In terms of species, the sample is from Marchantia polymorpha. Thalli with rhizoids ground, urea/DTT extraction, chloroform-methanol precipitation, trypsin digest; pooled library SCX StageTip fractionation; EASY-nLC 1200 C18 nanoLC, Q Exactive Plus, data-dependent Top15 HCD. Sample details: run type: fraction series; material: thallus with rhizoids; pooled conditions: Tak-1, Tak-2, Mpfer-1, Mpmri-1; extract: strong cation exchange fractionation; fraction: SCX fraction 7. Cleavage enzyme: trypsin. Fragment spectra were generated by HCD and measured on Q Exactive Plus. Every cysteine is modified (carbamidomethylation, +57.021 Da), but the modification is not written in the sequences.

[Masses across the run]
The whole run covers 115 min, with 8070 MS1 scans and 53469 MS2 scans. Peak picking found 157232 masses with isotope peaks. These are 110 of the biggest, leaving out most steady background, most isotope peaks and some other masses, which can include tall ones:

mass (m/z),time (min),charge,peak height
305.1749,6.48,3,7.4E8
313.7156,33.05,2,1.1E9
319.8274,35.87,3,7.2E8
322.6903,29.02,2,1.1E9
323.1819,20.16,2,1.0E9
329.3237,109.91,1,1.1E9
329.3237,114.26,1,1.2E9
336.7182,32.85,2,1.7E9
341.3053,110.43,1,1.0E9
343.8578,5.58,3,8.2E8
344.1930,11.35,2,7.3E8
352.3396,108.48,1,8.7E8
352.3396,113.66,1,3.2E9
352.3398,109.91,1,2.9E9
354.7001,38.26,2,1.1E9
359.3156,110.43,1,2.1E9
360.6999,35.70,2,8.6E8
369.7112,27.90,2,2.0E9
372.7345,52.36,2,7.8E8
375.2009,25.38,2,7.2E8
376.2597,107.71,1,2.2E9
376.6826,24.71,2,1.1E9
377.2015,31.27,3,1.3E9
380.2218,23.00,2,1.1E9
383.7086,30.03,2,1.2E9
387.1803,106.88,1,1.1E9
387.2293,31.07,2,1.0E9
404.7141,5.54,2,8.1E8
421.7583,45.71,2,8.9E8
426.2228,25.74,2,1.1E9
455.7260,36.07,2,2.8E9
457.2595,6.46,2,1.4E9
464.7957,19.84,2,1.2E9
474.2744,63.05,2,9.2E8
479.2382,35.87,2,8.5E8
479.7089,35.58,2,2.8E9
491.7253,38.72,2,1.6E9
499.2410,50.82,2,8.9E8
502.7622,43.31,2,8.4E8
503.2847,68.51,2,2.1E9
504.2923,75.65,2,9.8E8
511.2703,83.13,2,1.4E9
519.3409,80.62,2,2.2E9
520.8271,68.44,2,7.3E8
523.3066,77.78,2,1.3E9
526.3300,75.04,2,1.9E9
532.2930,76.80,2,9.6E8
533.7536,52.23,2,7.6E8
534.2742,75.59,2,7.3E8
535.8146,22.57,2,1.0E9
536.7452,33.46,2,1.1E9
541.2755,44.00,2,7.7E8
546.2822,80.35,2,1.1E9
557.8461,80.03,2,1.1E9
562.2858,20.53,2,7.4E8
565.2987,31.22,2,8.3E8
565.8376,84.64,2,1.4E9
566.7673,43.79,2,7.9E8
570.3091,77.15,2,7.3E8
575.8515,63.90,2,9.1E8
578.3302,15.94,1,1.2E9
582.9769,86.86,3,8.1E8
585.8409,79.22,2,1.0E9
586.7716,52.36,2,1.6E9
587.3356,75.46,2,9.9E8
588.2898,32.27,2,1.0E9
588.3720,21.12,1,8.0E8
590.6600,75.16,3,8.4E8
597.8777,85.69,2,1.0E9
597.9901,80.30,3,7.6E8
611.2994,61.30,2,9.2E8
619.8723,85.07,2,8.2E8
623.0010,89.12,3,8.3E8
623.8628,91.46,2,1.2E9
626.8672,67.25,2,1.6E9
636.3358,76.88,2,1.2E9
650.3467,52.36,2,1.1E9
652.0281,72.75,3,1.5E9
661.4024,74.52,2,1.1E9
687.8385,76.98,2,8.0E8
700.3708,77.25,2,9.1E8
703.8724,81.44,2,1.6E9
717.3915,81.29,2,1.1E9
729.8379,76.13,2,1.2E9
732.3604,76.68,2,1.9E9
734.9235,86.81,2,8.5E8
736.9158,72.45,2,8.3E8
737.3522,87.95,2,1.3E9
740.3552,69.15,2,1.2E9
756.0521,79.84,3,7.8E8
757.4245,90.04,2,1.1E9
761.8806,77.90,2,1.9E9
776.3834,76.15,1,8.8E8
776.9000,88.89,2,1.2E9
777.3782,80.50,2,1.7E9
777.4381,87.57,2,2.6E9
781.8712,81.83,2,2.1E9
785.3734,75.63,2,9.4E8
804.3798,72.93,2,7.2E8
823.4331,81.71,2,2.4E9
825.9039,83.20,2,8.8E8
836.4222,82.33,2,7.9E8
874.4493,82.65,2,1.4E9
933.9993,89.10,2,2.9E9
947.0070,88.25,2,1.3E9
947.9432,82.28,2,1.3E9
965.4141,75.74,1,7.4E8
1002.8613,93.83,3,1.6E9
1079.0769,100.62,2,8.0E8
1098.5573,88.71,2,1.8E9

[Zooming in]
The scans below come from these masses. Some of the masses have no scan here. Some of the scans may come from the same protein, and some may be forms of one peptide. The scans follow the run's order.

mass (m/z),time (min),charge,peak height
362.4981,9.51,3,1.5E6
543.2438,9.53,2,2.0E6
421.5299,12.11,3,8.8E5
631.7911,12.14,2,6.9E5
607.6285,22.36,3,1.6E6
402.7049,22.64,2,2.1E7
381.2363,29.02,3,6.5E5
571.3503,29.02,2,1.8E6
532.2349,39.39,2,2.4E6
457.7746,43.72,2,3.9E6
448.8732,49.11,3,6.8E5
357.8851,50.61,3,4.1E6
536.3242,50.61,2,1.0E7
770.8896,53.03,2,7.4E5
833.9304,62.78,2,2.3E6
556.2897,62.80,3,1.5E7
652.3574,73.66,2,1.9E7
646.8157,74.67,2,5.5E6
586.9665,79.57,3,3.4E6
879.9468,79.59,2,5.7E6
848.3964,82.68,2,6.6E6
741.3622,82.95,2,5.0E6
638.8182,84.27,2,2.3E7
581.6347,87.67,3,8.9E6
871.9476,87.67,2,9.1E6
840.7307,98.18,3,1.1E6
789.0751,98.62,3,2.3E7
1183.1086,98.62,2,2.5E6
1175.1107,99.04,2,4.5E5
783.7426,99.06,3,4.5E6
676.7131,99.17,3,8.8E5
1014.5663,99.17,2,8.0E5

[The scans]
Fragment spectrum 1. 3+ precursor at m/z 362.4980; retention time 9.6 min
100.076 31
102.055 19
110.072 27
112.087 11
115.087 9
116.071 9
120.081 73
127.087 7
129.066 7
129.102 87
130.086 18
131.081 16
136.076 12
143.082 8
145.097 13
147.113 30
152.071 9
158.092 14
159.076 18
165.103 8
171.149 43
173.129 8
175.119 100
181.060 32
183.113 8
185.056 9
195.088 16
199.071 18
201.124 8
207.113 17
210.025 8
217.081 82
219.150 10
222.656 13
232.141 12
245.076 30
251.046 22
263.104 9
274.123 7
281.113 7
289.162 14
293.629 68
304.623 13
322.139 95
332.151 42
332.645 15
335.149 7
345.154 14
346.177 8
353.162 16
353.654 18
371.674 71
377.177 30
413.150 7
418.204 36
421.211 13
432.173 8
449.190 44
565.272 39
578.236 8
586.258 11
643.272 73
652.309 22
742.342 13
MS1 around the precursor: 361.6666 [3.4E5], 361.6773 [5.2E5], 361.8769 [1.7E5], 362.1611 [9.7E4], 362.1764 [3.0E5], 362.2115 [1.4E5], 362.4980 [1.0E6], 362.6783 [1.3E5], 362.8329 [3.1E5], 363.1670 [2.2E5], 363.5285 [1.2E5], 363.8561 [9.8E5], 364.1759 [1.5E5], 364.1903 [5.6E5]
Sequence: DEVVGHNCR
Estimated probability: 99%
Close rivals: n/a
From: LOV domain-containing protein (AXG93_3242s1110, A0A176WHC9)
Fragment ions: y1 (175.119); y5(2+) (322.139); a2 (217.081); y5 (643.272); y6(2+) (371.674); y4(2+) (293.629); y3 (449.190); b2 (245.076); imm. H (110.072); imm. E (102.055); int. GH (195.088); y1-NH3 (158.092); y6 (742.342); y7(2+) (421.211); imm. R-NH3 (112.087); y2 (335.149)

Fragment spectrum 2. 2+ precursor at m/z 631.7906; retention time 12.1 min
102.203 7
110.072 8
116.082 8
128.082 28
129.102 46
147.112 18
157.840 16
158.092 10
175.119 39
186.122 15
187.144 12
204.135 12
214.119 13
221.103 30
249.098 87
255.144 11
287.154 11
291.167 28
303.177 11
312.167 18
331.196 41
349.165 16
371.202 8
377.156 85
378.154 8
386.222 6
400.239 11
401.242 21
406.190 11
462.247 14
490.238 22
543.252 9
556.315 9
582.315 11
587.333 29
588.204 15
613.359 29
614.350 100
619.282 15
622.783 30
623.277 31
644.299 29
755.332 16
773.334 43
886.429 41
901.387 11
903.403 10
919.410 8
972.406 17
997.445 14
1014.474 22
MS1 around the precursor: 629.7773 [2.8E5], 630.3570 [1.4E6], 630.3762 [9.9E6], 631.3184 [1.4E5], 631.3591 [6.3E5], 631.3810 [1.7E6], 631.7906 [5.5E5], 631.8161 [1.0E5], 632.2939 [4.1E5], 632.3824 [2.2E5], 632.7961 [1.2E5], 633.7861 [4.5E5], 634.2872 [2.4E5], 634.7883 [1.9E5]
Sequence: [Gln->pyro-Glu]-QHQIETHDSGK
Estimated probability: 99%
Close rivals: n/a
From: Molybdopterin biosynthesis protein CNX1 (AXG93_4295s1190, A0A176WB58)
Fragment ions: b2 (249.098); b3 (377.156); y1-H2O (129.102); y7 (773.334); y8 (886.429); precursor-NH3(2+) (623.277); precursor-H2O(2+) (622.783); a2 (221.103); y6 (644.299); y3 (291.167); b4 (490.238); y9 (1014.474); y1 (147.112); b8 (972.406); y7-H2O (755.332); a3 (349.165); y2-H2O (186.122); b5 (619.282); y9-NH3 (997.445); a4 (462.247); y2 (204.135); y4 (406.190); y5 (543.252); imm. H (110.072)

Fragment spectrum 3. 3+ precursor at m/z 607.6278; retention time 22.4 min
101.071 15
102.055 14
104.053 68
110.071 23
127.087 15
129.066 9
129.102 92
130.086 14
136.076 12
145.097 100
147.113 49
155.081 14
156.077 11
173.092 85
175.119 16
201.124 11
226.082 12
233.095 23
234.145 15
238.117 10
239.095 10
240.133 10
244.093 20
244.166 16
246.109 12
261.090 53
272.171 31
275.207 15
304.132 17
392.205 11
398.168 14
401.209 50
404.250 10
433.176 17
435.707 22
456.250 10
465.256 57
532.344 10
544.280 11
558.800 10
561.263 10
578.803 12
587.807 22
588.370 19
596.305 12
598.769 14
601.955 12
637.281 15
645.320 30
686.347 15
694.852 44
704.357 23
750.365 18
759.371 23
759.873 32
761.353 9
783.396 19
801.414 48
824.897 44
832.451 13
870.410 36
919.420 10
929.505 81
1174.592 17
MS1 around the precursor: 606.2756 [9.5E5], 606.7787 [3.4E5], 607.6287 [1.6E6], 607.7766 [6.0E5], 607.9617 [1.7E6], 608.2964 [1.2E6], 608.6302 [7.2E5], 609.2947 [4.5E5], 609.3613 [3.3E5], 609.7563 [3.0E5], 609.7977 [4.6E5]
Sequence: TAMEVDSGTPGGADKEKK
Estimated probability: 99%
Close rivals: n/a
From: H/ACA ribonucleoprotein complex subunit 2 (AXG93_1962s1750, A0A176WDK1)
Fragment ions: a2 (145.097); y1-H2O (129.102); b2 (173.092); y9 (929.505); imm. M (104.053); y9(2+) (465.256); int. ME (261.090); y1 (147.113); y16(2+) (824.897); y14(2+) (694.852); y15(2+) 13C (759.873); y13(2+) (645.320); int. ME-CO (233.095); y15(2+) (759.371); y12(2+) (587.807); int. GAD (244.093); y15-H2O(2+) (750.365); b4 (433.176); b3 (304.132); y14-NH3(2+) (686.347); int. GA-CO (101.071); y2 (275.207); imm. E (102.055); y1-NH3 (130.086); int. PGGAD (398.168); b2-H2O (155.081); y8 (832.451); int. SGT (246.109); y12-H2O(2+) (578.803); precursor-NH3(3+) (601.955); y3 (404.250); y4 (532.344); y9-H2O(2+) (456.250); int. GA (129.066)

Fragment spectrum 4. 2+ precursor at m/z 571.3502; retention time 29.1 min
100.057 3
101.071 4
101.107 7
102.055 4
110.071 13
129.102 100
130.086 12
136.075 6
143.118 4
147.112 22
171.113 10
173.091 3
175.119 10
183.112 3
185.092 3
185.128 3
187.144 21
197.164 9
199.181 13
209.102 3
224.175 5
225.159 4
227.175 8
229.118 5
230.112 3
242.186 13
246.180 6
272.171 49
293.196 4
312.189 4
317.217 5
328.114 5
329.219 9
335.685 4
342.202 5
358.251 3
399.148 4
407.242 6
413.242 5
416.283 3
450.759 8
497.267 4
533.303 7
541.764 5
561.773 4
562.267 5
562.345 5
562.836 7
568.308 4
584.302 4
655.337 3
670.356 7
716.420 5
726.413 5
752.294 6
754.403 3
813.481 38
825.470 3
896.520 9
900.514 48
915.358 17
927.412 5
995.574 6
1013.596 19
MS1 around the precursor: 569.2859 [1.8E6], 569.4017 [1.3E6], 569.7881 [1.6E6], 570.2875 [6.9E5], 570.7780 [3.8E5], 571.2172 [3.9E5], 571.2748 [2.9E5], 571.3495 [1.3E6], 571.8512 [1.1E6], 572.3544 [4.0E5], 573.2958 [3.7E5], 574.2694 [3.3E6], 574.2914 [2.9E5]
Sequence: KLSPATQVAVK
Estimated probability: 99%
Close rivals: n/a
From: TOG domain-containing protein (AXG93_1440s1130, A0A176W1X6)
Fragment ions: y1-H2O (129.102); y9 (900.514); y8 (813.481); y1 (147.112); y10 (1013.596); b2 (242.186); y1-NH3 (130.086); int. VA (171.113); b9 (896.520); b3 (329.219); y9(2+) (450.759); precursor-NH3(2+) (562.836); a1 (101.107); y2 (246.180); b10 (995.574); y8(2+) (407.242); y7 (716.420); y3 (317.217); b8(2+) (413.242); b2-H2O (224.175); precursor-H2O(2+) (562.345); b7 (726.413); int. PATQVA (568.308); int. PATQV (497.267); b3-NH3 (312.189); imm. Q (101.071); b2-NH3 (225.159); int. VA-CO (143.118); y4 (416.283); int. AT (173.091); int. SP (185.092); int. TQ (230.112); b8 (825.470)

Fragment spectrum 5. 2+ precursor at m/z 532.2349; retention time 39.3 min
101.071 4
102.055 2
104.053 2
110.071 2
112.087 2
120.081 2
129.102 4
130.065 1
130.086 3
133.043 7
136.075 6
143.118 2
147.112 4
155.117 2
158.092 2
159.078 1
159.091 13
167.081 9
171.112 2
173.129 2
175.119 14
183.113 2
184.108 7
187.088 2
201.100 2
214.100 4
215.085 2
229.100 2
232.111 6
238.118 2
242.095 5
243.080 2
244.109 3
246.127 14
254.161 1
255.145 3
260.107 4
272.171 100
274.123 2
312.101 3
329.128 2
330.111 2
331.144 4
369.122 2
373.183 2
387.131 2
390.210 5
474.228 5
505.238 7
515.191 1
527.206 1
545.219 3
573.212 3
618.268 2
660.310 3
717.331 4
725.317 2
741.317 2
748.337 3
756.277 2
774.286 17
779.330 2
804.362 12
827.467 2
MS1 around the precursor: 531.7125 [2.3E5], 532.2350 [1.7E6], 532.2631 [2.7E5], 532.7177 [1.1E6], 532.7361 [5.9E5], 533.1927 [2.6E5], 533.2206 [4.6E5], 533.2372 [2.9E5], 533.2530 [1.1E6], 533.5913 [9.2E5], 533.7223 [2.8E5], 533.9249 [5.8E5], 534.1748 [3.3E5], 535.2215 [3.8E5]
Sequence: QMSGWSDPR
Estimated probability: 99%
Close rivals: n/a
From: Molybdopterin biosynthesis protein CNX1 (AXG93_4295s1190, A0A176WB58)
Fragment ions: y2 (272.171); b7-H2O (774.286); y1 (175.119); imm. W (159.091); y7 (804.362); a2 (232.111); b2-H2O (242.095); y4 (474.228); b2 (260.107); y6 (717.331); a1 (101.071); y2-NH3 (255.145); int. GW (244.109); y5 (660.310); b5-NH3 (573.212); b3-NH3 (330.111); b2-NH3 (243.080); b4-NH3 (387.131); imm. R-NH3 (112.087); b3-H2O (329.128); imm. M (104.053); y1-NH3 (158.092); y2-H2O (254.161)

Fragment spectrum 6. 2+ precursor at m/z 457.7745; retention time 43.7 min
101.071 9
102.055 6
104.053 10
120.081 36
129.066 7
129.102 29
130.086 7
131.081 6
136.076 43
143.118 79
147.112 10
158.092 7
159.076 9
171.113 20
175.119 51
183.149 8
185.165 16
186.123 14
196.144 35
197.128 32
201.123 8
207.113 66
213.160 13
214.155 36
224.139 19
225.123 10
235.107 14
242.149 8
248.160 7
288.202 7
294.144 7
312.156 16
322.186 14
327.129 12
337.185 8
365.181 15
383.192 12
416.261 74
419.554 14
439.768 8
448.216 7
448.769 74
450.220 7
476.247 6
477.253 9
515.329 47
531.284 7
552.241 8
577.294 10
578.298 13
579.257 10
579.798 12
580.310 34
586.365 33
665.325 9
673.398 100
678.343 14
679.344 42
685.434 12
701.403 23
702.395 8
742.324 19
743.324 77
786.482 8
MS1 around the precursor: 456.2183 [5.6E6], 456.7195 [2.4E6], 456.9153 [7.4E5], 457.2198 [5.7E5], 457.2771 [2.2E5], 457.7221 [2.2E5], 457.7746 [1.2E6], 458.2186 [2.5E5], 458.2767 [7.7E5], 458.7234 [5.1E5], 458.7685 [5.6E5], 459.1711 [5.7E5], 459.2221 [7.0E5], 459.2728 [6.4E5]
Sequence: QLSAVGAIR
Estimated probability: 99%
Close rivals: n/a
From: LOV domain-containing protein (AXG93_3242s1110, A0A176WHC9)
Fragment ions: y7 (673.398); y4 (416.261); precursor-H2O(2+) (448.769); y1 (175.119); y5 (515.329); a2 (214.155); y6 (586.365); b2-H2O (224.139); b3-NH3 (312.156); b4-NH3 (383.192); b2-NH3 (225.123); a1 (101.071); y8 (786.482); b2 (242.149); y2 (288.202); y1-NH3 (158.092)

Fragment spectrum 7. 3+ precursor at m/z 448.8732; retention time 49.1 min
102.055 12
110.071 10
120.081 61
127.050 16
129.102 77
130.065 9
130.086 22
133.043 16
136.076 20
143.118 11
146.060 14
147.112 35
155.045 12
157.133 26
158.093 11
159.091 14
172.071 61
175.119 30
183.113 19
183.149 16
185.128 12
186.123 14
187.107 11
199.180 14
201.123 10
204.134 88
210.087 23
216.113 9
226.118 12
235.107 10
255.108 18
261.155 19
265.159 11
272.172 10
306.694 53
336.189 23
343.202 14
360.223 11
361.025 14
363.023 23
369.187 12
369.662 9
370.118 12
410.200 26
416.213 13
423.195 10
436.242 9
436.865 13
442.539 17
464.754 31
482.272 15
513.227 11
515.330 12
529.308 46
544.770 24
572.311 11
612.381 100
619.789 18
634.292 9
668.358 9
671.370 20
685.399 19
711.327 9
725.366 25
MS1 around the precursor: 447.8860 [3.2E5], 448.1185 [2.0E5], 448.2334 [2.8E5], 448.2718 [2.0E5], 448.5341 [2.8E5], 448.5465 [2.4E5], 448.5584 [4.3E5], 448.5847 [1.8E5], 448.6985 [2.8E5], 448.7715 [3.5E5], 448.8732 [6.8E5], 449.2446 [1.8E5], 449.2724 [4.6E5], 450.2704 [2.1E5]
Sequence: no confident match

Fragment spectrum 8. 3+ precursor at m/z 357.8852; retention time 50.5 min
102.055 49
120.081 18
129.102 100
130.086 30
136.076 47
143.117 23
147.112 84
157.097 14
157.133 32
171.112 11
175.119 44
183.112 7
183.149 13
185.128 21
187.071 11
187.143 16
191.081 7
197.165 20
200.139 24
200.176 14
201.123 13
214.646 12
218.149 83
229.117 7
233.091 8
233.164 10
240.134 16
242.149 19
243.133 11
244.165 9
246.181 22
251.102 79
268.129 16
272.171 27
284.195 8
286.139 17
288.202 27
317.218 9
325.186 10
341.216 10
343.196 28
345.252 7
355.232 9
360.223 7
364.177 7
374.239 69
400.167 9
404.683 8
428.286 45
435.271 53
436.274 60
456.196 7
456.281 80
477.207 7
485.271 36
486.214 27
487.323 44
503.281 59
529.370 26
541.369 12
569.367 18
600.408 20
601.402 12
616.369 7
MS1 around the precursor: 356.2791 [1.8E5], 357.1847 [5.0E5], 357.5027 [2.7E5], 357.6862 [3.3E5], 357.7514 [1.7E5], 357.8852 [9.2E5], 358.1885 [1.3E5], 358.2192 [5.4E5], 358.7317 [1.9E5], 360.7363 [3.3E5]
Sequence: KVDILEGVAK
Estimated probability: 99%
Close rivals: n/a
From: Molybdopterin biosynthesis protein CNX1 (AXG93_4295s1190, A0A176WB58)
Fragment ions: y1-H2O (129.102); y1 (147.112); y2 (218.149); b4 (456.281); y4 (374.239); y5 (503.281); imm. E (102.055); a4 (428.286); y5-H2O (485.271); y1-NH3 (130.086); b3 (343.196); y2-H2O (200.139); b5 (569.367); int. EGV (286.139); int. EGV-H2O (268.129); a2 (200.176); y2-NH3 (201.123); a5 (541.369); b3-H2O (325.186); y3 (317.218); y6 (616.369)

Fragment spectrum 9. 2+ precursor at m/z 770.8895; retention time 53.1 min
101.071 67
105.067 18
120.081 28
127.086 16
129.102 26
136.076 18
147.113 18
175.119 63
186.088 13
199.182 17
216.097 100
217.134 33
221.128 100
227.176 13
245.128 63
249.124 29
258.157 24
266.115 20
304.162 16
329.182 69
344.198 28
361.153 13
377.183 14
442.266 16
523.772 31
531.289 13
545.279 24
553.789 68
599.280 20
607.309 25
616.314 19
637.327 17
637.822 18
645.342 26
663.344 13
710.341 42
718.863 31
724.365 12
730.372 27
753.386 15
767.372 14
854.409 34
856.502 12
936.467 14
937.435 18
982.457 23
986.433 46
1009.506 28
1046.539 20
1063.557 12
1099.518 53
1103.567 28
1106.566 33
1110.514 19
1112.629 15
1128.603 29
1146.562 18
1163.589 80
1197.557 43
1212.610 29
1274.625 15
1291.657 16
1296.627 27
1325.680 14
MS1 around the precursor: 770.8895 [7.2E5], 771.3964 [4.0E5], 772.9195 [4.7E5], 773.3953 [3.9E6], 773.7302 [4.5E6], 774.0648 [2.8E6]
Sequence: SQLLLCVQHEEGK
Estimated probability: 95%
Close rivals: n/a
From: TOG domain-containing protein (AXG93_1440s1130, A0A176W1X6)
Fragment ions: b2 (216.097); b3 (329.182); imm. Q (101.071); y9 (1099.518); y8 (986.433); y12-NH3(2+) (718.863); y10 (1212.610); y1-H2O (129.102); y5 (599.280); y1 (147.113); b4 (442.266); y11 (1325.680); b9-H2O(2+) (531.289); y11(2+) (663.344)

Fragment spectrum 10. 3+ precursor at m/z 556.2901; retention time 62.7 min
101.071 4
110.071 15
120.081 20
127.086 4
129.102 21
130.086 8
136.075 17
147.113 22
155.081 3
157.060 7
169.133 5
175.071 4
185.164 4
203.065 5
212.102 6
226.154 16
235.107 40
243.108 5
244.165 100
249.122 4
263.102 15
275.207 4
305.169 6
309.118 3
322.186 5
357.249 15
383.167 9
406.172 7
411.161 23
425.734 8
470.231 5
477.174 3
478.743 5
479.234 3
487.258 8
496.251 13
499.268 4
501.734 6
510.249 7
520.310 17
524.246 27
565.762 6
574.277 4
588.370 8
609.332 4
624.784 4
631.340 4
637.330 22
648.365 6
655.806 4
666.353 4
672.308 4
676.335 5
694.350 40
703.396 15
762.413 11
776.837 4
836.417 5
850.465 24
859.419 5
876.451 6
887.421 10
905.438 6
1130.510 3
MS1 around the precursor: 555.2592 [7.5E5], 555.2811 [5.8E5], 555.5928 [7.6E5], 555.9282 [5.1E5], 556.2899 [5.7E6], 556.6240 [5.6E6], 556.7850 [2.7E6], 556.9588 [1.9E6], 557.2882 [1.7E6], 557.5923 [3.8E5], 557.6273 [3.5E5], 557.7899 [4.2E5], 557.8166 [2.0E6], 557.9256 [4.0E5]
Sequence: SDAHLLGPNNQYLPK
Estimated probability: 99%
Close rivals: n/a
From: TOG domain-containing protein (AXG93_1440s1130, A0A176W1X6)
Fragment ions: y2 (244.165); b7 (694.350); b5 (524.246); b4 (411.161); b6 (637.330); y1 (147.113); y1-H2O (129.102); imm. Y (136.075); y4 (520.310); y2-H2O (226.154); y3 (357.249); imm. H (110.071); a5 (496.251); y6 (762.413); a4 (383.167); y8(2+) (487.258); y1-NH3 (130.086); int. NQY (406.172); b10(2+) (510.249); y5 (648.365); b9 (905.438); y7 (876.451); b11-NH3(2+) (565.762); b10-NH3(2+) (501.734); int. PN (212.102); int. AHL (322.186); b2 (203.065); int. NQ (243.108); b7-H2O (676.335); y8-NH3(2+) (478.743); b11(2+) (574.277); int. GP-CO (127.086); y5-NH3 (631.340); a7 (666.353); imm. Q (101.071); b12(2+) (655.806); a2 (175.071); a6 (609.332); int. GP (155.081); b11-NH3 (1130.510)

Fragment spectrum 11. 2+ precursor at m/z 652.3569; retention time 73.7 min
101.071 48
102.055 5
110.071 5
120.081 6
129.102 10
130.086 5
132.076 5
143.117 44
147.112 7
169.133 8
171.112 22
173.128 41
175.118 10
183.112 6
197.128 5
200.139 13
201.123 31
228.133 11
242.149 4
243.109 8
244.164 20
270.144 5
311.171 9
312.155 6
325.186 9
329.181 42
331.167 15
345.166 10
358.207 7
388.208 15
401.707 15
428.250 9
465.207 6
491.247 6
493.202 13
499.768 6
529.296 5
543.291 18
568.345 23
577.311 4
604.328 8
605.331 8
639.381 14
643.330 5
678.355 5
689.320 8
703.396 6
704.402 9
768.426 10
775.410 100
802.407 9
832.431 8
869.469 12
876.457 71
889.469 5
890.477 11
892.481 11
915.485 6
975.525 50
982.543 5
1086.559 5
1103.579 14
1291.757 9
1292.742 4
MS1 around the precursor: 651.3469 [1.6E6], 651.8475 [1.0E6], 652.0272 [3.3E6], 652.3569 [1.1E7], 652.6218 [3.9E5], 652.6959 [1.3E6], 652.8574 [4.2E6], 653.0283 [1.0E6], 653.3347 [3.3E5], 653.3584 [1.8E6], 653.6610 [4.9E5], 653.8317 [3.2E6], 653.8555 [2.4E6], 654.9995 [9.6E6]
Sequence: SLQVTPTAMLSR
Estimated probability: 99%
Close rivals: n/a
From: Molybdopterin biosynthesis protein CNX1 (AXG93_4295s1190, A0A176WB58)
Fragment ions: y7 (775.410); y8 (876.457); y9 (975.525); imm. Q (101.071); b3 (329.181); a2 (173.128); b2 (201.123); y10-H2O(2+) (543.291); y6-NH3(2+) (331.167); y7(2+) (388.208); y10 (1103.579); int. QV-CO (200.139); int. QV (228.133); y1 (175.118); b4 (428.250); b3-H2O (311.171); y3-NH3 (358.207); b2-H2O (183.112); b3-NH3 (312.155); y6 (678.355); int. PTA (270.144); b5 (529.296); y10-NH3 (1086.559); int. LQ (242.149); y5 (577.311)
Probably mixed in: VAPEEHPVLLTEAPLNPK (3+), giving y1 (147.112); b2 (171.112); y2 (244.164); y5 (568.345); y6 (639.381); y7 (768.426); y8 (869.469); y12 (1291.757)

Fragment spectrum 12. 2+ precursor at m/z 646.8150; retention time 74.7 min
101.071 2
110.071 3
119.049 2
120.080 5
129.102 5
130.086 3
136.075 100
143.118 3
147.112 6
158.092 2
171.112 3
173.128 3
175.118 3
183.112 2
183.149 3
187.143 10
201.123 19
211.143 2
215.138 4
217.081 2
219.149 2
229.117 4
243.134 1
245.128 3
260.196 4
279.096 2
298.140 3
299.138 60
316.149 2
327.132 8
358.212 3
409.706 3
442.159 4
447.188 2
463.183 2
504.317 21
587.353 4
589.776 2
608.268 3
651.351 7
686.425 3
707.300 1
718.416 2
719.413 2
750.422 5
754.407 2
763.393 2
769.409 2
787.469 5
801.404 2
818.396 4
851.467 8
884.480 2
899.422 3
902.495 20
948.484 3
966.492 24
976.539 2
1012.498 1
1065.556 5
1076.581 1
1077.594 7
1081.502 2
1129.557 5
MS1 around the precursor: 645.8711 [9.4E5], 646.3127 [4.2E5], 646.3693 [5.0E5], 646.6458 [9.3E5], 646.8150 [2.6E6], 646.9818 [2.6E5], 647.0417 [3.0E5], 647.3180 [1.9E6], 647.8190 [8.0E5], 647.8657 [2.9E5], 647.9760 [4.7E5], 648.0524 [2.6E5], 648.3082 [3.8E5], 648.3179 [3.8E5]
Sequence: YYDTVM[Oxidation]PFLK
Estimated probability: 99%
Close rivals: n/a
From: TOG domain-containing protein (AXG93_1440s1130, A0A176W1X6)
Fragment ions: imm. Y (136.075); a2 (299.138); y8 (966.492); y4 (504.317); y8-CH4SO (902.495); int. TV (201.123); b2 (327.132); y7 (851.467); y5 (651.351); y1 (147.112); y9-CH4SO (1065.556); y9 (1129.557); y1-H2O (129.102); imm. F (120.080); y7-CH4SO (787.469); y6 (750.422); b3 (442.159); y2 (260.196); y5-CH4SO (587.353); y8-H2O (948.484); y1-NH3 (130.086); int. TV-CO (173.128); int. DTV-H2O (298.140); int. PF (245.128); int. PFL (358.212); y6-CH4SO (686.425); int. DTV (316.149); int. DT (217.081); int. DTVM[Oxidation] (463.183); int. TV-H2O (183.112); int. YD (279.096)

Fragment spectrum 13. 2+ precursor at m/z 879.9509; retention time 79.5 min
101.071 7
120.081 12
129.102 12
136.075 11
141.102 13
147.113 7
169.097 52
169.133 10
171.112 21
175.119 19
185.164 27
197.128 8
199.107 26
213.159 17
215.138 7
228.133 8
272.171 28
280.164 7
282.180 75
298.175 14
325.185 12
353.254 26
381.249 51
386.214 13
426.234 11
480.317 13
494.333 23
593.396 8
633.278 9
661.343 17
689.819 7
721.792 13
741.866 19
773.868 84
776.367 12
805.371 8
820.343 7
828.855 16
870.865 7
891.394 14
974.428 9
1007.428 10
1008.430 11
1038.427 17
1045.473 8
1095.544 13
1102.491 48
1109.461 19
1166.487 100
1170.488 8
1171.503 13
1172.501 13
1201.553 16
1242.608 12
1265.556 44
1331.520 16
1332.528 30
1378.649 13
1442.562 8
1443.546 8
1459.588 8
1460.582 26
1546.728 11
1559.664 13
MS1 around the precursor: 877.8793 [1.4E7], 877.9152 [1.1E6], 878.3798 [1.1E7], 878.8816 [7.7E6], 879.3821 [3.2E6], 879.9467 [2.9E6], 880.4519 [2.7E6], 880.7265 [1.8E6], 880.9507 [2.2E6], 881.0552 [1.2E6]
Sequence: VLPALVGAM[Oxidation]DDFQNPR
Estimated probability: 90%
Close rivals: n/a
From: TOG domain-containing protein (AXG93_1440s1130, A0A176W1X6)
Fragment ions: y10 (1166.487); y14(2+) (773.868); int. LPA (282.180); int. PA (169.097); b4 (381.249); y10-CH4SO (1102.491); y11 (1265.556); y2 (272.171); a2 (185.164); a4 (353.254); b5 (494.333); y1 (175.119); y14-CH4SO(2+) (741.866); y9 (1109.461); b2 (213.159); y5 (661.343); y8 (1038.427); y11-CH4SO (1201.553); y7 (891.394); int. PA-CO (141.102); y12 (1378.649); y3 (386.214); imm. F (120.081); y6 (776.367); y14 (1546.728); y8-CH4SO (974.428); y11(2+) (633.278); b6 (593.396); int. VGA (228.133); y9-CH4SO (1045.473); imm. Q (101.071); y12(2+) (689.819)

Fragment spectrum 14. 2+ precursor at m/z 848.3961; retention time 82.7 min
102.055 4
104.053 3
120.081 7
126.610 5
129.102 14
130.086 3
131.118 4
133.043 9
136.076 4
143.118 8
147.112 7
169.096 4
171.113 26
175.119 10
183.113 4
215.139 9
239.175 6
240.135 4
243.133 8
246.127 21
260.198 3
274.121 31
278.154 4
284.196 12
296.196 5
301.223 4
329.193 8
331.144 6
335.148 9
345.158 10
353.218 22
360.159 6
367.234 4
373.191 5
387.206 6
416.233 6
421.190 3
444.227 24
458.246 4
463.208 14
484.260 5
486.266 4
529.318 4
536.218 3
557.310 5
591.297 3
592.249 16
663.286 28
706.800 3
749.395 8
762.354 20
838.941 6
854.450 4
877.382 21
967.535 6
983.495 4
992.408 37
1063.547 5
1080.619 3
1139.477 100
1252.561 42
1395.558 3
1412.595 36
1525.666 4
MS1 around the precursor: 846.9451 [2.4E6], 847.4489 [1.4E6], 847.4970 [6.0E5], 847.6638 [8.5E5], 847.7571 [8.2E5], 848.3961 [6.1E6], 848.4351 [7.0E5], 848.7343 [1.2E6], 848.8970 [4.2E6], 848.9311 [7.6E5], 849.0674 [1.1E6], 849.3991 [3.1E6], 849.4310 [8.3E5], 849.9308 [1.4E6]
Sequence: VAICIFDDVAEQCR
Estimated probability: 99%
Close rivals: n/a
From: TOG domain-containing protein (AXG93_1440s1130, A0A176W1X6)
Fragment ions: y9 (1139.477); y10 (1252.561); y8 (992.408); y11 (1412.595); int. IC (274.121); y5 (663.286); b2 (171.113); b4 (444.227); int. IC-CO (246.127); y7 (877.382); y6 (762.354); y4 (592.249); y3 (463.208); b3 (284.196); y1 (175.119); int. AIC (345.158); imm. C(cam) (133.043); y2 (335.148); a2 (143.118); imm. F (120.081); int. ICI (387.206); a4 (416.233); b5 (557.310); int. AICI (458.246); imm. E (102.055); y12 (1525.666); a5 (529.318); int. CIFD (536.218); y11-NH3 (1395.558); int. CIF (421.190); y11(2+) (706.800)

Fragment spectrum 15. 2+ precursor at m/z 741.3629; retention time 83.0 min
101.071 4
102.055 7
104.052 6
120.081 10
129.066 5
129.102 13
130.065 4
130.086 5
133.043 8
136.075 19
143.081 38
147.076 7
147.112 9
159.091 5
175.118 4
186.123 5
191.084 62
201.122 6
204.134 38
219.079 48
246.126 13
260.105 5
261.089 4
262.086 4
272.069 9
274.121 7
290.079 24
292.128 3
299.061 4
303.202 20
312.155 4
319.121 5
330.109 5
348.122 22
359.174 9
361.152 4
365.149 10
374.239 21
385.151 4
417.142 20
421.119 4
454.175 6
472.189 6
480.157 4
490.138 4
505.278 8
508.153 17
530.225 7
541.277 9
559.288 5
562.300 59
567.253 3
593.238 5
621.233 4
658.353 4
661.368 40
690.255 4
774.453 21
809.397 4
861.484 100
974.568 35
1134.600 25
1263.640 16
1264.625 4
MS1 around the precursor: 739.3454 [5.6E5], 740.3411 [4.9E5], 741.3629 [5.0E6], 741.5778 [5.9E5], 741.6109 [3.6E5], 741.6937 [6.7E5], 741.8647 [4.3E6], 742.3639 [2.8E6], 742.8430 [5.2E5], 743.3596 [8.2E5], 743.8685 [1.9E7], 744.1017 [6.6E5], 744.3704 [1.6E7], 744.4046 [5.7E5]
Sequence: SMECISLVGMAVGK
Estimated probability: 99%
Close rivals: n/a
From: TOG domain-containing protein (AXG93_1440s1130, A0A176W1X6)
Fragment ions: y9 (861.484); a2 (191.084); y6 (562.300); b2 (219.079); y7 (661.368); y2 (204.134); y10 (974.568); y11 (1134.600); int. EC (290.079); b3 (348.122); y4 (374.239); y8 (774.453); y3 (303.202); b4 (508.153); y12 (1263.640); y1-H2O (129.102); int. CI-CO (246.126); y1 (147.112); int. VGMA (359.174); int. EC-H2O (272.069); y5 (505.278); imm. C(cam) (133.043); int. CI (274.121); imm. E (102.055); imm. M (104.052); int. IS (201.122); y11-NH3(2+) (559.288); y2-H2O (186.123); a5 (593.238); y1-NH3 (130.086); b3-H2O (330.109); int. GMA (260.105); int. MEC (421.119); a4 (480.157); int. ME (261.089); int. CIS (361.152); int. EC-CO (262.086); b4-H2O (490.138); b6-H2O (690.255); b5 (621.233)

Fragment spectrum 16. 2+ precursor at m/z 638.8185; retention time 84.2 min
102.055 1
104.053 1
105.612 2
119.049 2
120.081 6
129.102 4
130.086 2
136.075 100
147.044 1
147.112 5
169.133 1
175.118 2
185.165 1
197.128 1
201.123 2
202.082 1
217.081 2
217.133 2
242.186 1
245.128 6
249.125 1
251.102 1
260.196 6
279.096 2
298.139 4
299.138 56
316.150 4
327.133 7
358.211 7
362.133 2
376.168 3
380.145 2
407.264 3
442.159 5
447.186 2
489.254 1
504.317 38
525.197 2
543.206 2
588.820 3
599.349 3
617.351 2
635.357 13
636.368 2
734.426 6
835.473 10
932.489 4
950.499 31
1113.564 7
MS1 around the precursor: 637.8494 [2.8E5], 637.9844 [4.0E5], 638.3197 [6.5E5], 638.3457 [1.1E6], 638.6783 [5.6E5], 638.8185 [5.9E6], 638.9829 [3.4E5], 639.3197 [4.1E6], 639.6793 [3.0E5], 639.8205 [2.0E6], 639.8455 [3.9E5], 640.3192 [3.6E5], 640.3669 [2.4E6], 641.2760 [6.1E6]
Compared with scan 12, the neutral mass is about 15.99 Da lighter. The peaks in common include that scan's b2, b3, y1, y2 and y4. Shifted by that mass: that scan's y5 to 635.357, y6 to 734.426, y7 to 835.473, y8 to 950.499, y9 to 1113.564.
Sequence: YYDTVMPFLK
Estimated probability: 99%
Close rivals: n/a
From: TOG domain-containing protein (AXG93_1440s1130, A0A176W1X6)
Fragment ions: imm. Y (136.075); a2 (299.138); y4 (504.317); y8 (950.499); y5 (635.357); y7 (835.473); b2 (327.133); int. PFL (358.211); y9 (1113.564); int. PF (245.128); y6 (734.426); y2 (260.196); imm. F (120.081); b3 (442.159); y1 (147.112); int. DTV-H2O (298.139); int. DTV (316.150); y8-H2O (932.489); y1-H2O (129.102); int. MPF (376.168); y3 (407.264); int. YDT-H2O (362.133); int. YD (279.096); int. YDT (380.145); int. DTVM (447.186); int. PF-CO (217.133); b4-H2O (525.197); int. TV (201.123); y1-NH3 (130.086); int. DT (217.081); b4 (543.206); int. MPFL (489.254); imm. M (104.053); int. YD-CO (251.102); y2-H2O (242.186)

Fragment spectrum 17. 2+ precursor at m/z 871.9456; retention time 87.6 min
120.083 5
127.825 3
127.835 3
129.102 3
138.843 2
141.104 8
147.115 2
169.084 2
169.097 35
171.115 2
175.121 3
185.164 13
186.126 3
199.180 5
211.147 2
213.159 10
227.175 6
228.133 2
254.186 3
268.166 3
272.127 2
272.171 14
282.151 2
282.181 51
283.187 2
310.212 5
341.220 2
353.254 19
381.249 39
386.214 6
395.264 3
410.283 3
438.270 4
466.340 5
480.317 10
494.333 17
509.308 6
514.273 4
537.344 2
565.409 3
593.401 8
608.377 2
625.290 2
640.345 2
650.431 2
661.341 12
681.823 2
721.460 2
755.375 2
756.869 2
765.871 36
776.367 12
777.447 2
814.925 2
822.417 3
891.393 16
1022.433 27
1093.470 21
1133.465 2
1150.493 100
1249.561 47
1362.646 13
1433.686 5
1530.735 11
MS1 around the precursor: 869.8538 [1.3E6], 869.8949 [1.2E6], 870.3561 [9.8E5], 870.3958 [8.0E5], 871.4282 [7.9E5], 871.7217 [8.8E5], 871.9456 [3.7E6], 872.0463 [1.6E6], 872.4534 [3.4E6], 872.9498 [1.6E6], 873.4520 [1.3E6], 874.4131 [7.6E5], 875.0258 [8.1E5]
Compared with scan 13, the neutral mass is about 16.01 Da lighter. Shared peaks include scan 13's b5, b6, y1, y2, y3, y5, y6 and y7. Moved by the same mass: scan 13's y8 to 1022.433, y9 to 1093.470, y10 to 1150.493, y11 to 1249.561, y12 to 1362.646.
Sequence: VLPALVGAMDDFQNPR
Estimated probability: 99%
Close rivals: n/a
From: TOG domain-containing protein (AXG93_1440s1130, A0A176W1X6)
Fragment ions: y10 (1150.493); int. LPA (282.181); y11 (1249.561); b4 (381.249); y14(2+) (765.871); int. PA (169.097); y8 (1022.433); y9 (1093.470); a4 (353.254); b5 (494.333); y7 (891.393); y2 (272.171); a2 (185.164); y12 (1362.646); y6 (776.367); y5 (661.341); y14 (1530.735); b2 (213.159); b6 (593.401); int. PALVGA (509.308); y3 (386.214); b3 (310.212); y13 (1433.686); imm. F (120.083); a5 (466.340); int. PALVG (438.270); y4 (514.273); y1 (175.121); int. LPAL (395.264); a6 (565.409); y15(2+) (822.417); y10-NH3 (1133.465); b8 (721.460); y12(2+) (681.823); int. VGA (228.133); int. ALVG (341.220); y14-H2O(2+) (756.869); y11(2+) (625.290)

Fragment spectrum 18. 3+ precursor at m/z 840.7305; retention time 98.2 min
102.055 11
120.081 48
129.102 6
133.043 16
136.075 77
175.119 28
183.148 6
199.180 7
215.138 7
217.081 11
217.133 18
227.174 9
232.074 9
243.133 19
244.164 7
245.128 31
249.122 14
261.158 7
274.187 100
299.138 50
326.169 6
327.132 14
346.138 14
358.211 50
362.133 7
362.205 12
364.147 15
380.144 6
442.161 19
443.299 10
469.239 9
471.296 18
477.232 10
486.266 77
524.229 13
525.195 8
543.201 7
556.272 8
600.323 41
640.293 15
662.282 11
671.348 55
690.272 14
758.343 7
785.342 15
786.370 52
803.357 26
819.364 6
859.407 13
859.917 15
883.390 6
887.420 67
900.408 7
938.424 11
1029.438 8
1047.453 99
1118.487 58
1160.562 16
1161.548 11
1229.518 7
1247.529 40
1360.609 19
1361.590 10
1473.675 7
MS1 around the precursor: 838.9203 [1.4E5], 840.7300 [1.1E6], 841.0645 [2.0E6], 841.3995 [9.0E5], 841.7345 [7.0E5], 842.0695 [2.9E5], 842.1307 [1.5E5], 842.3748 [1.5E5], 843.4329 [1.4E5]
Sequence: YYDTFLPFLLEACTDANPDVR
Estimated probability: 99%
Close rivals: n/a
From: TOG domain-containing protein (AXG93_1440s1130, A0A176W1X6)
Fragment ions: y2 (274.187); y9 (1047.453); imm. Y (136.075); y4 (486.266); y8 (887.420); y10 (1118.487); y6 (671.348); y7 (786.370); a2 (299.138); int. FLP (358.211); imm. F (120.081); y11 (1247.529); int. PF (245.128); y1 (175.119); b6 (803.357); y12 (1360.609); int. LE (243.133); b3 (442.161); int. LPFL (471.296); int. PF-CO (217.133); imm. C(cam) (133.043); b9 (1160.562); int. DTF (364.147); b6-H2O (785.342); int. DTF-H2O (346.138); int. TF (249.122); b2 (327.132); b5 (690.272); y15(2+) (859.407); y9(2+) (524.229); int. TFL (362.205); int. DT (217.081); imm. E (102.055); a5 (662.282); int. DTFL (477.232); int. LL (227.174); int. AC (232.074); y4-NH3 (469.239); y9-H2O (1029.438); b4-H2O (525.195); y13 (1473.675); int. YDT-H2O (362.133); b7 (900.408); y11-H2O (1229.518); int. LE-CO (215.138); int. FL (261.158); int. LL-CO (199.180); b4 (543.201); int. YDT (380.144)

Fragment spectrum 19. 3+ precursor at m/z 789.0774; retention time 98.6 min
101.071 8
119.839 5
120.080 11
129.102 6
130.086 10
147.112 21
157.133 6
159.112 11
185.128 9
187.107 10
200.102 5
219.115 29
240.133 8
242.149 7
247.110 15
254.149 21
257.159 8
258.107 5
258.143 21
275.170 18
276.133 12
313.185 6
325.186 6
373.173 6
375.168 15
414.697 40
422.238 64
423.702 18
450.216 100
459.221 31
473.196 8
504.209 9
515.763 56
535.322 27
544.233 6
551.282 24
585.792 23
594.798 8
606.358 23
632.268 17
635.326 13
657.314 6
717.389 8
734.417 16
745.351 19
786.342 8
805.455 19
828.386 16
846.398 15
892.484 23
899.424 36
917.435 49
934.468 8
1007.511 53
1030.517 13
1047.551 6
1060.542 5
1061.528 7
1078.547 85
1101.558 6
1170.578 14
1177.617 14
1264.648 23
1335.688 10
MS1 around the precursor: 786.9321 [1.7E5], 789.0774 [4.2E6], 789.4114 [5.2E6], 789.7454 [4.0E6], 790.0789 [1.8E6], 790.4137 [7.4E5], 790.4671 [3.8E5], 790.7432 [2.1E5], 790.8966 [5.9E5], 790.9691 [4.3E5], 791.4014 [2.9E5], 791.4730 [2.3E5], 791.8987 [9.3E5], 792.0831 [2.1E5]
Sequence: M[Oxidation]VQEGALTALASVADSAQALFQK
Estimated probability: 99%
Close rivals: n/a
From: TOG domain-containing protein (AXG93_1440s1130, A0A176W1X6)
Fragment ions: y10 (1078.547); y3 (422.238); y9 (1007.511); b9 (917.435); b9-H2O (899.424); a2 (219.115); y4 (535.322); y8 (892.484); y12 (1264.648); y5 (606.358); y1 (147.112); y2-NH3 (258.143); b7 (745.351); y7 (805.455); y2 (275.170); b6 (632.268); b8-H2O (828.386); y6 (734.417); b3 (375.168); b2 (247.110); b8 (846.398); b12-H2O (1170.578); y11 (1177.617); b10 (1030.517); int. FQ (276.133); int. SV-CO (159.112); imm. F (120.080); y13 (1335.688); y1-NH3 (130.086); int. SV (187.107); int. AL (185.128); b4 (504.209); y2-H2O (257.159); imm. Q (101.071); y6-NH3 (717.389); int. GAL (242.149); y10-NH3 (1061.528); b11 (1101.558); y1-H2O (129.102); int. AL-CO (157.133); int. QAL (313.185); int. QE (258.107); int. AQ (200.102); y10-H2O (1060.542)

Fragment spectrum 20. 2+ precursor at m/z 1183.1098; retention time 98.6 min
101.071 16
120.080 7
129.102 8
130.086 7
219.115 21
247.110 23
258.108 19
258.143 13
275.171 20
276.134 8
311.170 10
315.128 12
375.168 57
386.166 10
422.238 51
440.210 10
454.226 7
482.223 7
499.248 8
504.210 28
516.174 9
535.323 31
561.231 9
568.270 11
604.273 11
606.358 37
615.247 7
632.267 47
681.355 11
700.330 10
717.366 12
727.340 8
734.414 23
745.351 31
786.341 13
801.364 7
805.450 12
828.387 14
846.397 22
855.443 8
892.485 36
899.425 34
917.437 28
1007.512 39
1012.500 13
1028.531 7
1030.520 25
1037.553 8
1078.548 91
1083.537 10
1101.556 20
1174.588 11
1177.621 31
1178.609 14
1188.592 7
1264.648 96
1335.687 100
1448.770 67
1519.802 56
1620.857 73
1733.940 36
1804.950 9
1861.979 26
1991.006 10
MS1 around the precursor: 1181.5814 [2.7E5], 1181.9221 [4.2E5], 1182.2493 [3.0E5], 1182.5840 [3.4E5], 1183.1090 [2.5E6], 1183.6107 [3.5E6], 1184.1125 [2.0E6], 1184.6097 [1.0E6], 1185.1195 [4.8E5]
The same neutral mass as scan 19, in a different charge state and at about the same time. Recurring here: that scan's y6, y7, y8, y9, y10, y11, y12 and y13.
Sequence: M[Oxidation]VQEGALTALASVADSAQALFQK
Estimated probability: 99%
Close rivals: n/a
From: TOG domain-containing protein (AXG93_1440s1130, A0A176W1X6)
Fragment ions: y13 (1335.687); y12 (1264.648); y10 (1078.548); y16 (1620.857); y14 (1448.770); b3 (375.168); y15 (1519.802); y3 (422.238); b6 (632.267); y9 (1007.512); y5 (606.358); y8 (892.485); y17 (1733.940); b9-H2O (899.425); b7 (745.351); y4 (535.323); y11 (1177.621); b9 (917.437); b4 (504.210); y19 (1861.979); b10 (1030.520); y6 (734.414); b2 (247.110); b8 (846.397); a2 (219.115); y2 (275.171); b11 (1101.556); int. QE (258.108); imm. Q (101.071); b8-H2O (828.387); y2-NH3 (258.143); b10-H2O (1012.500); y7 (805.450); int. QEG (315.128); b7-CH4SO (681.355); precursor-NH3(2+) (1174.588); b6-CH4SO (568.270); a6 (604.273); b11-H2O (1083.537); b4-CH4SO (440.210); int. QEGA (386.166); b3-CH4SO (311.170); b5 (561.231); b11-CH4SO (1037.553); b7-H2O (727.340); int. FQ (276.134); y1-H2O (129.102); imm. F (120.080); y1-NH3 (130.086); b6-NH3 (615.247); b12 (1188.592)

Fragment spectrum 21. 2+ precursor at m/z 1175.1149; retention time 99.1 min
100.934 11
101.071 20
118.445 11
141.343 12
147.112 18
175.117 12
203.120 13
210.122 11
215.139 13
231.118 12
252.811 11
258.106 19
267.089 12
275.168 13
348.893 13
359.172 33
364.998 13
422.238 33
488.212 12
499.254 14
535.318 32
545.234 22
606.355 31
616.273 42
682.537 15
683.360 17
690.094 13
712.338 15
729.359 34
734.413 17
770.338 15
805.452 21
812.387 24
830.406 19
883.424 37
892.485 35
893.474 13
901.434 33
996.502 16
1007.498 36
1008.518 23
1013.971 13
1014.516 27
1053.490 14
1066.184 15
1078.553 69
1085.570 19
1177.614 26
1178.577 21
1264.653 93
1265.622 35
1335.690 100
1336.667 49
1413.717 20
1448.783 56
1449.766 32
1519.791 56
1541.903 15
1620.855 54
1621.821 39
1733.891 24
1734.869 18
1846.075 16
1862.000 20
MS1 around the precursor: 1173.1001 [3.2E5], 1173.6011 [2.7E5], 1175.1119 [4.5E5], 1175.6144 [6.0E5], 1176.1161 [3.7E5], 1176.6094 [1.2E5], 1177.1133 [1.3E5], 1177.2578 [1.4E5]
Compared with scan 20, the neutral mass is about 15.99 Da lighter. The peaks in common include scan 20's y10, y11, y12, y13, y14, y15, y16 and y19. Shifted by that mass: that scan's b2 to 231.118, b3 to 359.172, b4 to 488.212, b5 to 545.234, b6 to 616.273.
Sequence: MVQEGALTALASVADSAQALFQK
Estimated probability: 99%
Close rivals: n/a
From: TOG domain-containing protein (AXG93_1440s1130, A0A176W1X6)
Fragment ions: y13 (1335.690); y12 (1264.653); y10 (1078.553); y14 (1448.783); y15 (1519.791); y16 (1620.855); b6 (616.273); b9-H2O (883.424); y9 (1007.498); y8 (892.485); b7 (729.359); b3 (359.172); y3 (422.238); b9 (901.434); y4 (535.318); y5 (606.355); b10 (1014.516); y11 (1177.614); b8-H2O (812.387); b5 (545.234); y7 (805.452); imm. Q (101.071); y19 (1862.000); int. QE (258.106); b11 (1085.570); b8 (830.406); y1 (147.112); y6 (734.413); b10-H2O (996.502); b7-NH3 (712.338); y2 (275.168); a2 (203.120); int. LT (215.139); b4 (488.212); b2 (231.118)

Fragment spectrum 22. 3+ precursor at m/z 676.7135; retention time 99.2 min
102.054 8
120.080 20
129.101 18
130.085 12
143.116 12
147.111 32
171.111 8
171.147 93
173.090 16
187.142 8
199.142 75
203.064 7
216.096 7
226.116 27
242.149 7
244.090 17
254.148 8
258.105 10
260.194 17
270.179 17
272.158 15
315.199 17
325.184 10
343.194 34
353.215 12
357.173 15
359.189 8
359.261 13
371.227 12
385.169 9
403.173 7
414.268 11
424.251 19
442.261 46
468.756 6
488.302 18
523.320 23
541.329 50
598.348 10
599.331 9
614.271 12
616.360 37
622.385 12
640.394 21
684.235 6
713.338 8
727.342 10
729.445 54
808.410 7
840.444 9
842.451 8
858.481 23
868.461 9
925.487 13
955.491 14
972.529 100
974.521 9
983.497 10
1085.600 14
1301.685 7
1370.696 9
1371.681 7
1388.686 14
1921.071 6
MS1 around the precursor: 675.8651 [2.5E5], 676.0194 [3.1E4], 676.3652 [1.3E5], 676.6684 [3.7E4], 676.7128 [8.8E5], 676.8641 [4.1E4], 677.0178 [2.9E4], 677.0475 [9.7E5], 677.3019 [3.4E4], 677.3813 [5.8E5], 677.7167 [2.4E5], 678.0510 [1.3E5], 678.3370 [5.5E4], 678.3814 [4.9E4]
Sequence: VVATAVVSDTINEIQEVLK
Estimated probability: 99%
Close rivals: n/a
From: Molybdopterin biosynthesis protein CNX1 (AXG93_4295s1190, A0A176WB58)
Fragment ions: y8 (972.529); a2 (171.147); b2 (199.142); y6 (729.445); b6 (541.329); b5 (442.261); y5 (616.360); int. VATA (343.194); y1 (147.111); y7 (858.481); b6-H2O (523.320); b7 (640.394); b5-H2O (424.251); y4 (488.302); y1-H2O (129.101); y2 (260.194); b3 (270.179); int. NE (244.090); int. AT (173.090); int. INE (357.173); int. VAT (272.158); y8-NH3 (955.491); y9 (1085.600); b10-H2O (925.487); y3 (359.261); b4-H2O (353.215); y1-NH3 (130.085); int. VA-CO (143.116); b4 (371.227); b7-H2O (622.385); a5 (414.268); y5-H2O (598.348); int. QE (258.105); y5-NH3 (599.331); y12-H2O (1370.696); int. VAT-H2O (254.148); imm. E (102.054); int. VA (171.111); b9 (842.451); int. SD (203.064); y11 (1301.685); y12-NH3 (1371.681); int. NE-CO (216.096); int. IQ (242.149)

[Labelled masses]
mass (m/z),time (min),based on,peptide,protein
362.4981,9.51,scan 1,DEVVGHNCR,LOV domain-containing protein (A0A176WHC9)
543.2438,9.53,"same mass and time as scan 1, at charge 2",DEVVGHNCR,LOV domain-containing protein (A0A176WHC9)
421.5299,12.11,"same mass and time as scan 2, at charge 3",[Gln->pyro-Glu]-QHQIETHDSGK,Molybdopterin biosynthesis protein CNX1 (A0A176WB58)
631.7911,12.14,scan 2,[Gln->pyro-Glu]-QHQIETHDSGK,Molybdopterin biosynthesis protein CNX1 (A0A176WB58)
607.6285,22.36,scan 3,TAMEVDSGTPGGADKEKK,H/ACA ribonucleoprotein complex subunit 2 (A0A176WDK1)
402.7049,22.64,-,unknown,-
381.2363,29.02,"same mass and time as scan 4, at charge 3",KLSPATQVAVK,TOG domain-containing protein (A0A176W1X6)
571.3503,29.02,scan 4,KLSPATQVAVK,TOG domain-containing protein (A0A176W1X6)
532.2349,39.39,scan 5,QMSGWSDPR,Molybdopterin biosynthesis protein CNX1 (A0A176WB58)
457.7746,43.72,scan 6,QLSAVGAIR,LOV domain-containing protein (A0A176WHC9)
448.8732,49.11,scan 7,unknown,-
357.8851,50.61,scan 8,KVDILEGVAK,Molybdopterin biosynthesis protein CNX1 (A0A176WB58)
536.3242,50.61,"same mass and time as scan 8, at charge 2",KVDILEGVAK,Molybdopterin biosynthesis protein CNX1 (A0A176WB58)
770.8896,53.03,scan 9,SQLLLCVQHEEGK,TOG domain-containing protein (A0A176W1X6)
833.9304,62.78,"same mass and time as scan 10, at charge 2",SDAHLLGPNNQYLPK,TOG domain-containing protein (A0A176W1X6)
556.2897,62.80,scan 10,SDAHLLGPNNQYLPK,TOG domain-containing protein (A0A176W1X6)
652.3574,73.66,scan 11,SLQVTPTAMLSR,Molybdopterin biosynthesis protein CNX1 (A0A176WB58)
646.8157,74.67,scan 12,YYDTVM[Oxidation]PFLK,TOG domain-containing protein (A0A176W1X6)
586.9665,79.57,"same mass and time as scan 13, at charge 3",VLPALVGAM[Oxidation]DDFQNPR,TOG domain-containing protein (A0A176W1X6)
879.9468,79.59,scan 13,VLPALVGAM[Oxidation]DDFQNPR,TOG domain-containing protein (A0A176W1X6)
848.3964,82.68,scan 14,VAICIFDDVAEQCR,TOG domain-containing protein (A0A176W1X6)
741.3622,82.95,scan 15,SMECISLVGMAVGK,TOG domain-containing protein (A0A176W1X6)
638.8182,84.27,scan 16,YYDTVMPFLK,TOG domain-containing protein (A0A176W1X6)
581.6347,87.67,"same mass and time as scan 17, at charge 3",VLPALVGAMDDFQNPR,TOG domain-containing protein (A0A176W1X6)
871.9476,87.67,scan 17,VLPALVGAMDDFQNPR,TOG domain-containing protein (A0A176W1X6)
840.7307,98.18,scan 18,YYDTFLPFLLEACTDANPDVR,TOG domain-containing protein (A0A176W1X6)
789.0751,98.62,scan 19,M[Oxidation]VQEGALTALASVADSAQALFQK,TOG domain-containing protein (A0A176W1X6)
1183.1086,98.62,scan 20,M[Oxidation]VQEGALTALASVADSAQALFQK,TOG domain-containing protein (A0A176W1X6)
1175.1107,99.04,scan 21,MVQEGALTALASVADSAQALFQK,TOG domain-containing protein (A0A176W1X6)
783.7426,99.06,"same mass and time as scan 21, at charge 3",MVQEGALTALASVADSAQALFQK,TOG domain-containing protein (A0A176W1X6)
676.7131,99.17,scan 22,VVATAVVSDTINEIQEVLK,Molybdopterin biosynthesis protein CNX1 (A0A176WB58)
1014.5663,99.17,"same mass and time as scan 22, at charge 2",VVATAVVSDTINEIQEVLK,Molybdopterin biosynthesis protein CNX1 (A0A176WB58)

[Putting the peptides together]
- Scans 1 and 6: 2 peptides of LOV domain-containing protein (AXG93_3242s1110, A0A176WHC9). These scans cover residues 68-76 and 398-406 of its 425 residues.
- Scans 2, 5, 8, 11 and 22: 5 peptides of Molybdopterin biosynthesis protein CNX1 (AXG93_4295s1190, A0A176WB58). These scans cover residues 109-118, 317-325, 444-454, 505-523 and 571-582 of its 672 residues.
- Scans 4, 9, 10, 12, 13, 14, 15, 16, 17, 18, 19, 20 and 21: 9 peptides of TOG domain-containing protein (AXG93_1440s1130, A0A176W1X6). These scans cover residues 96-119, 462-477, 519-551, 569-582, 902-915, 921-941 and 1042-1056 of its 1120 residues.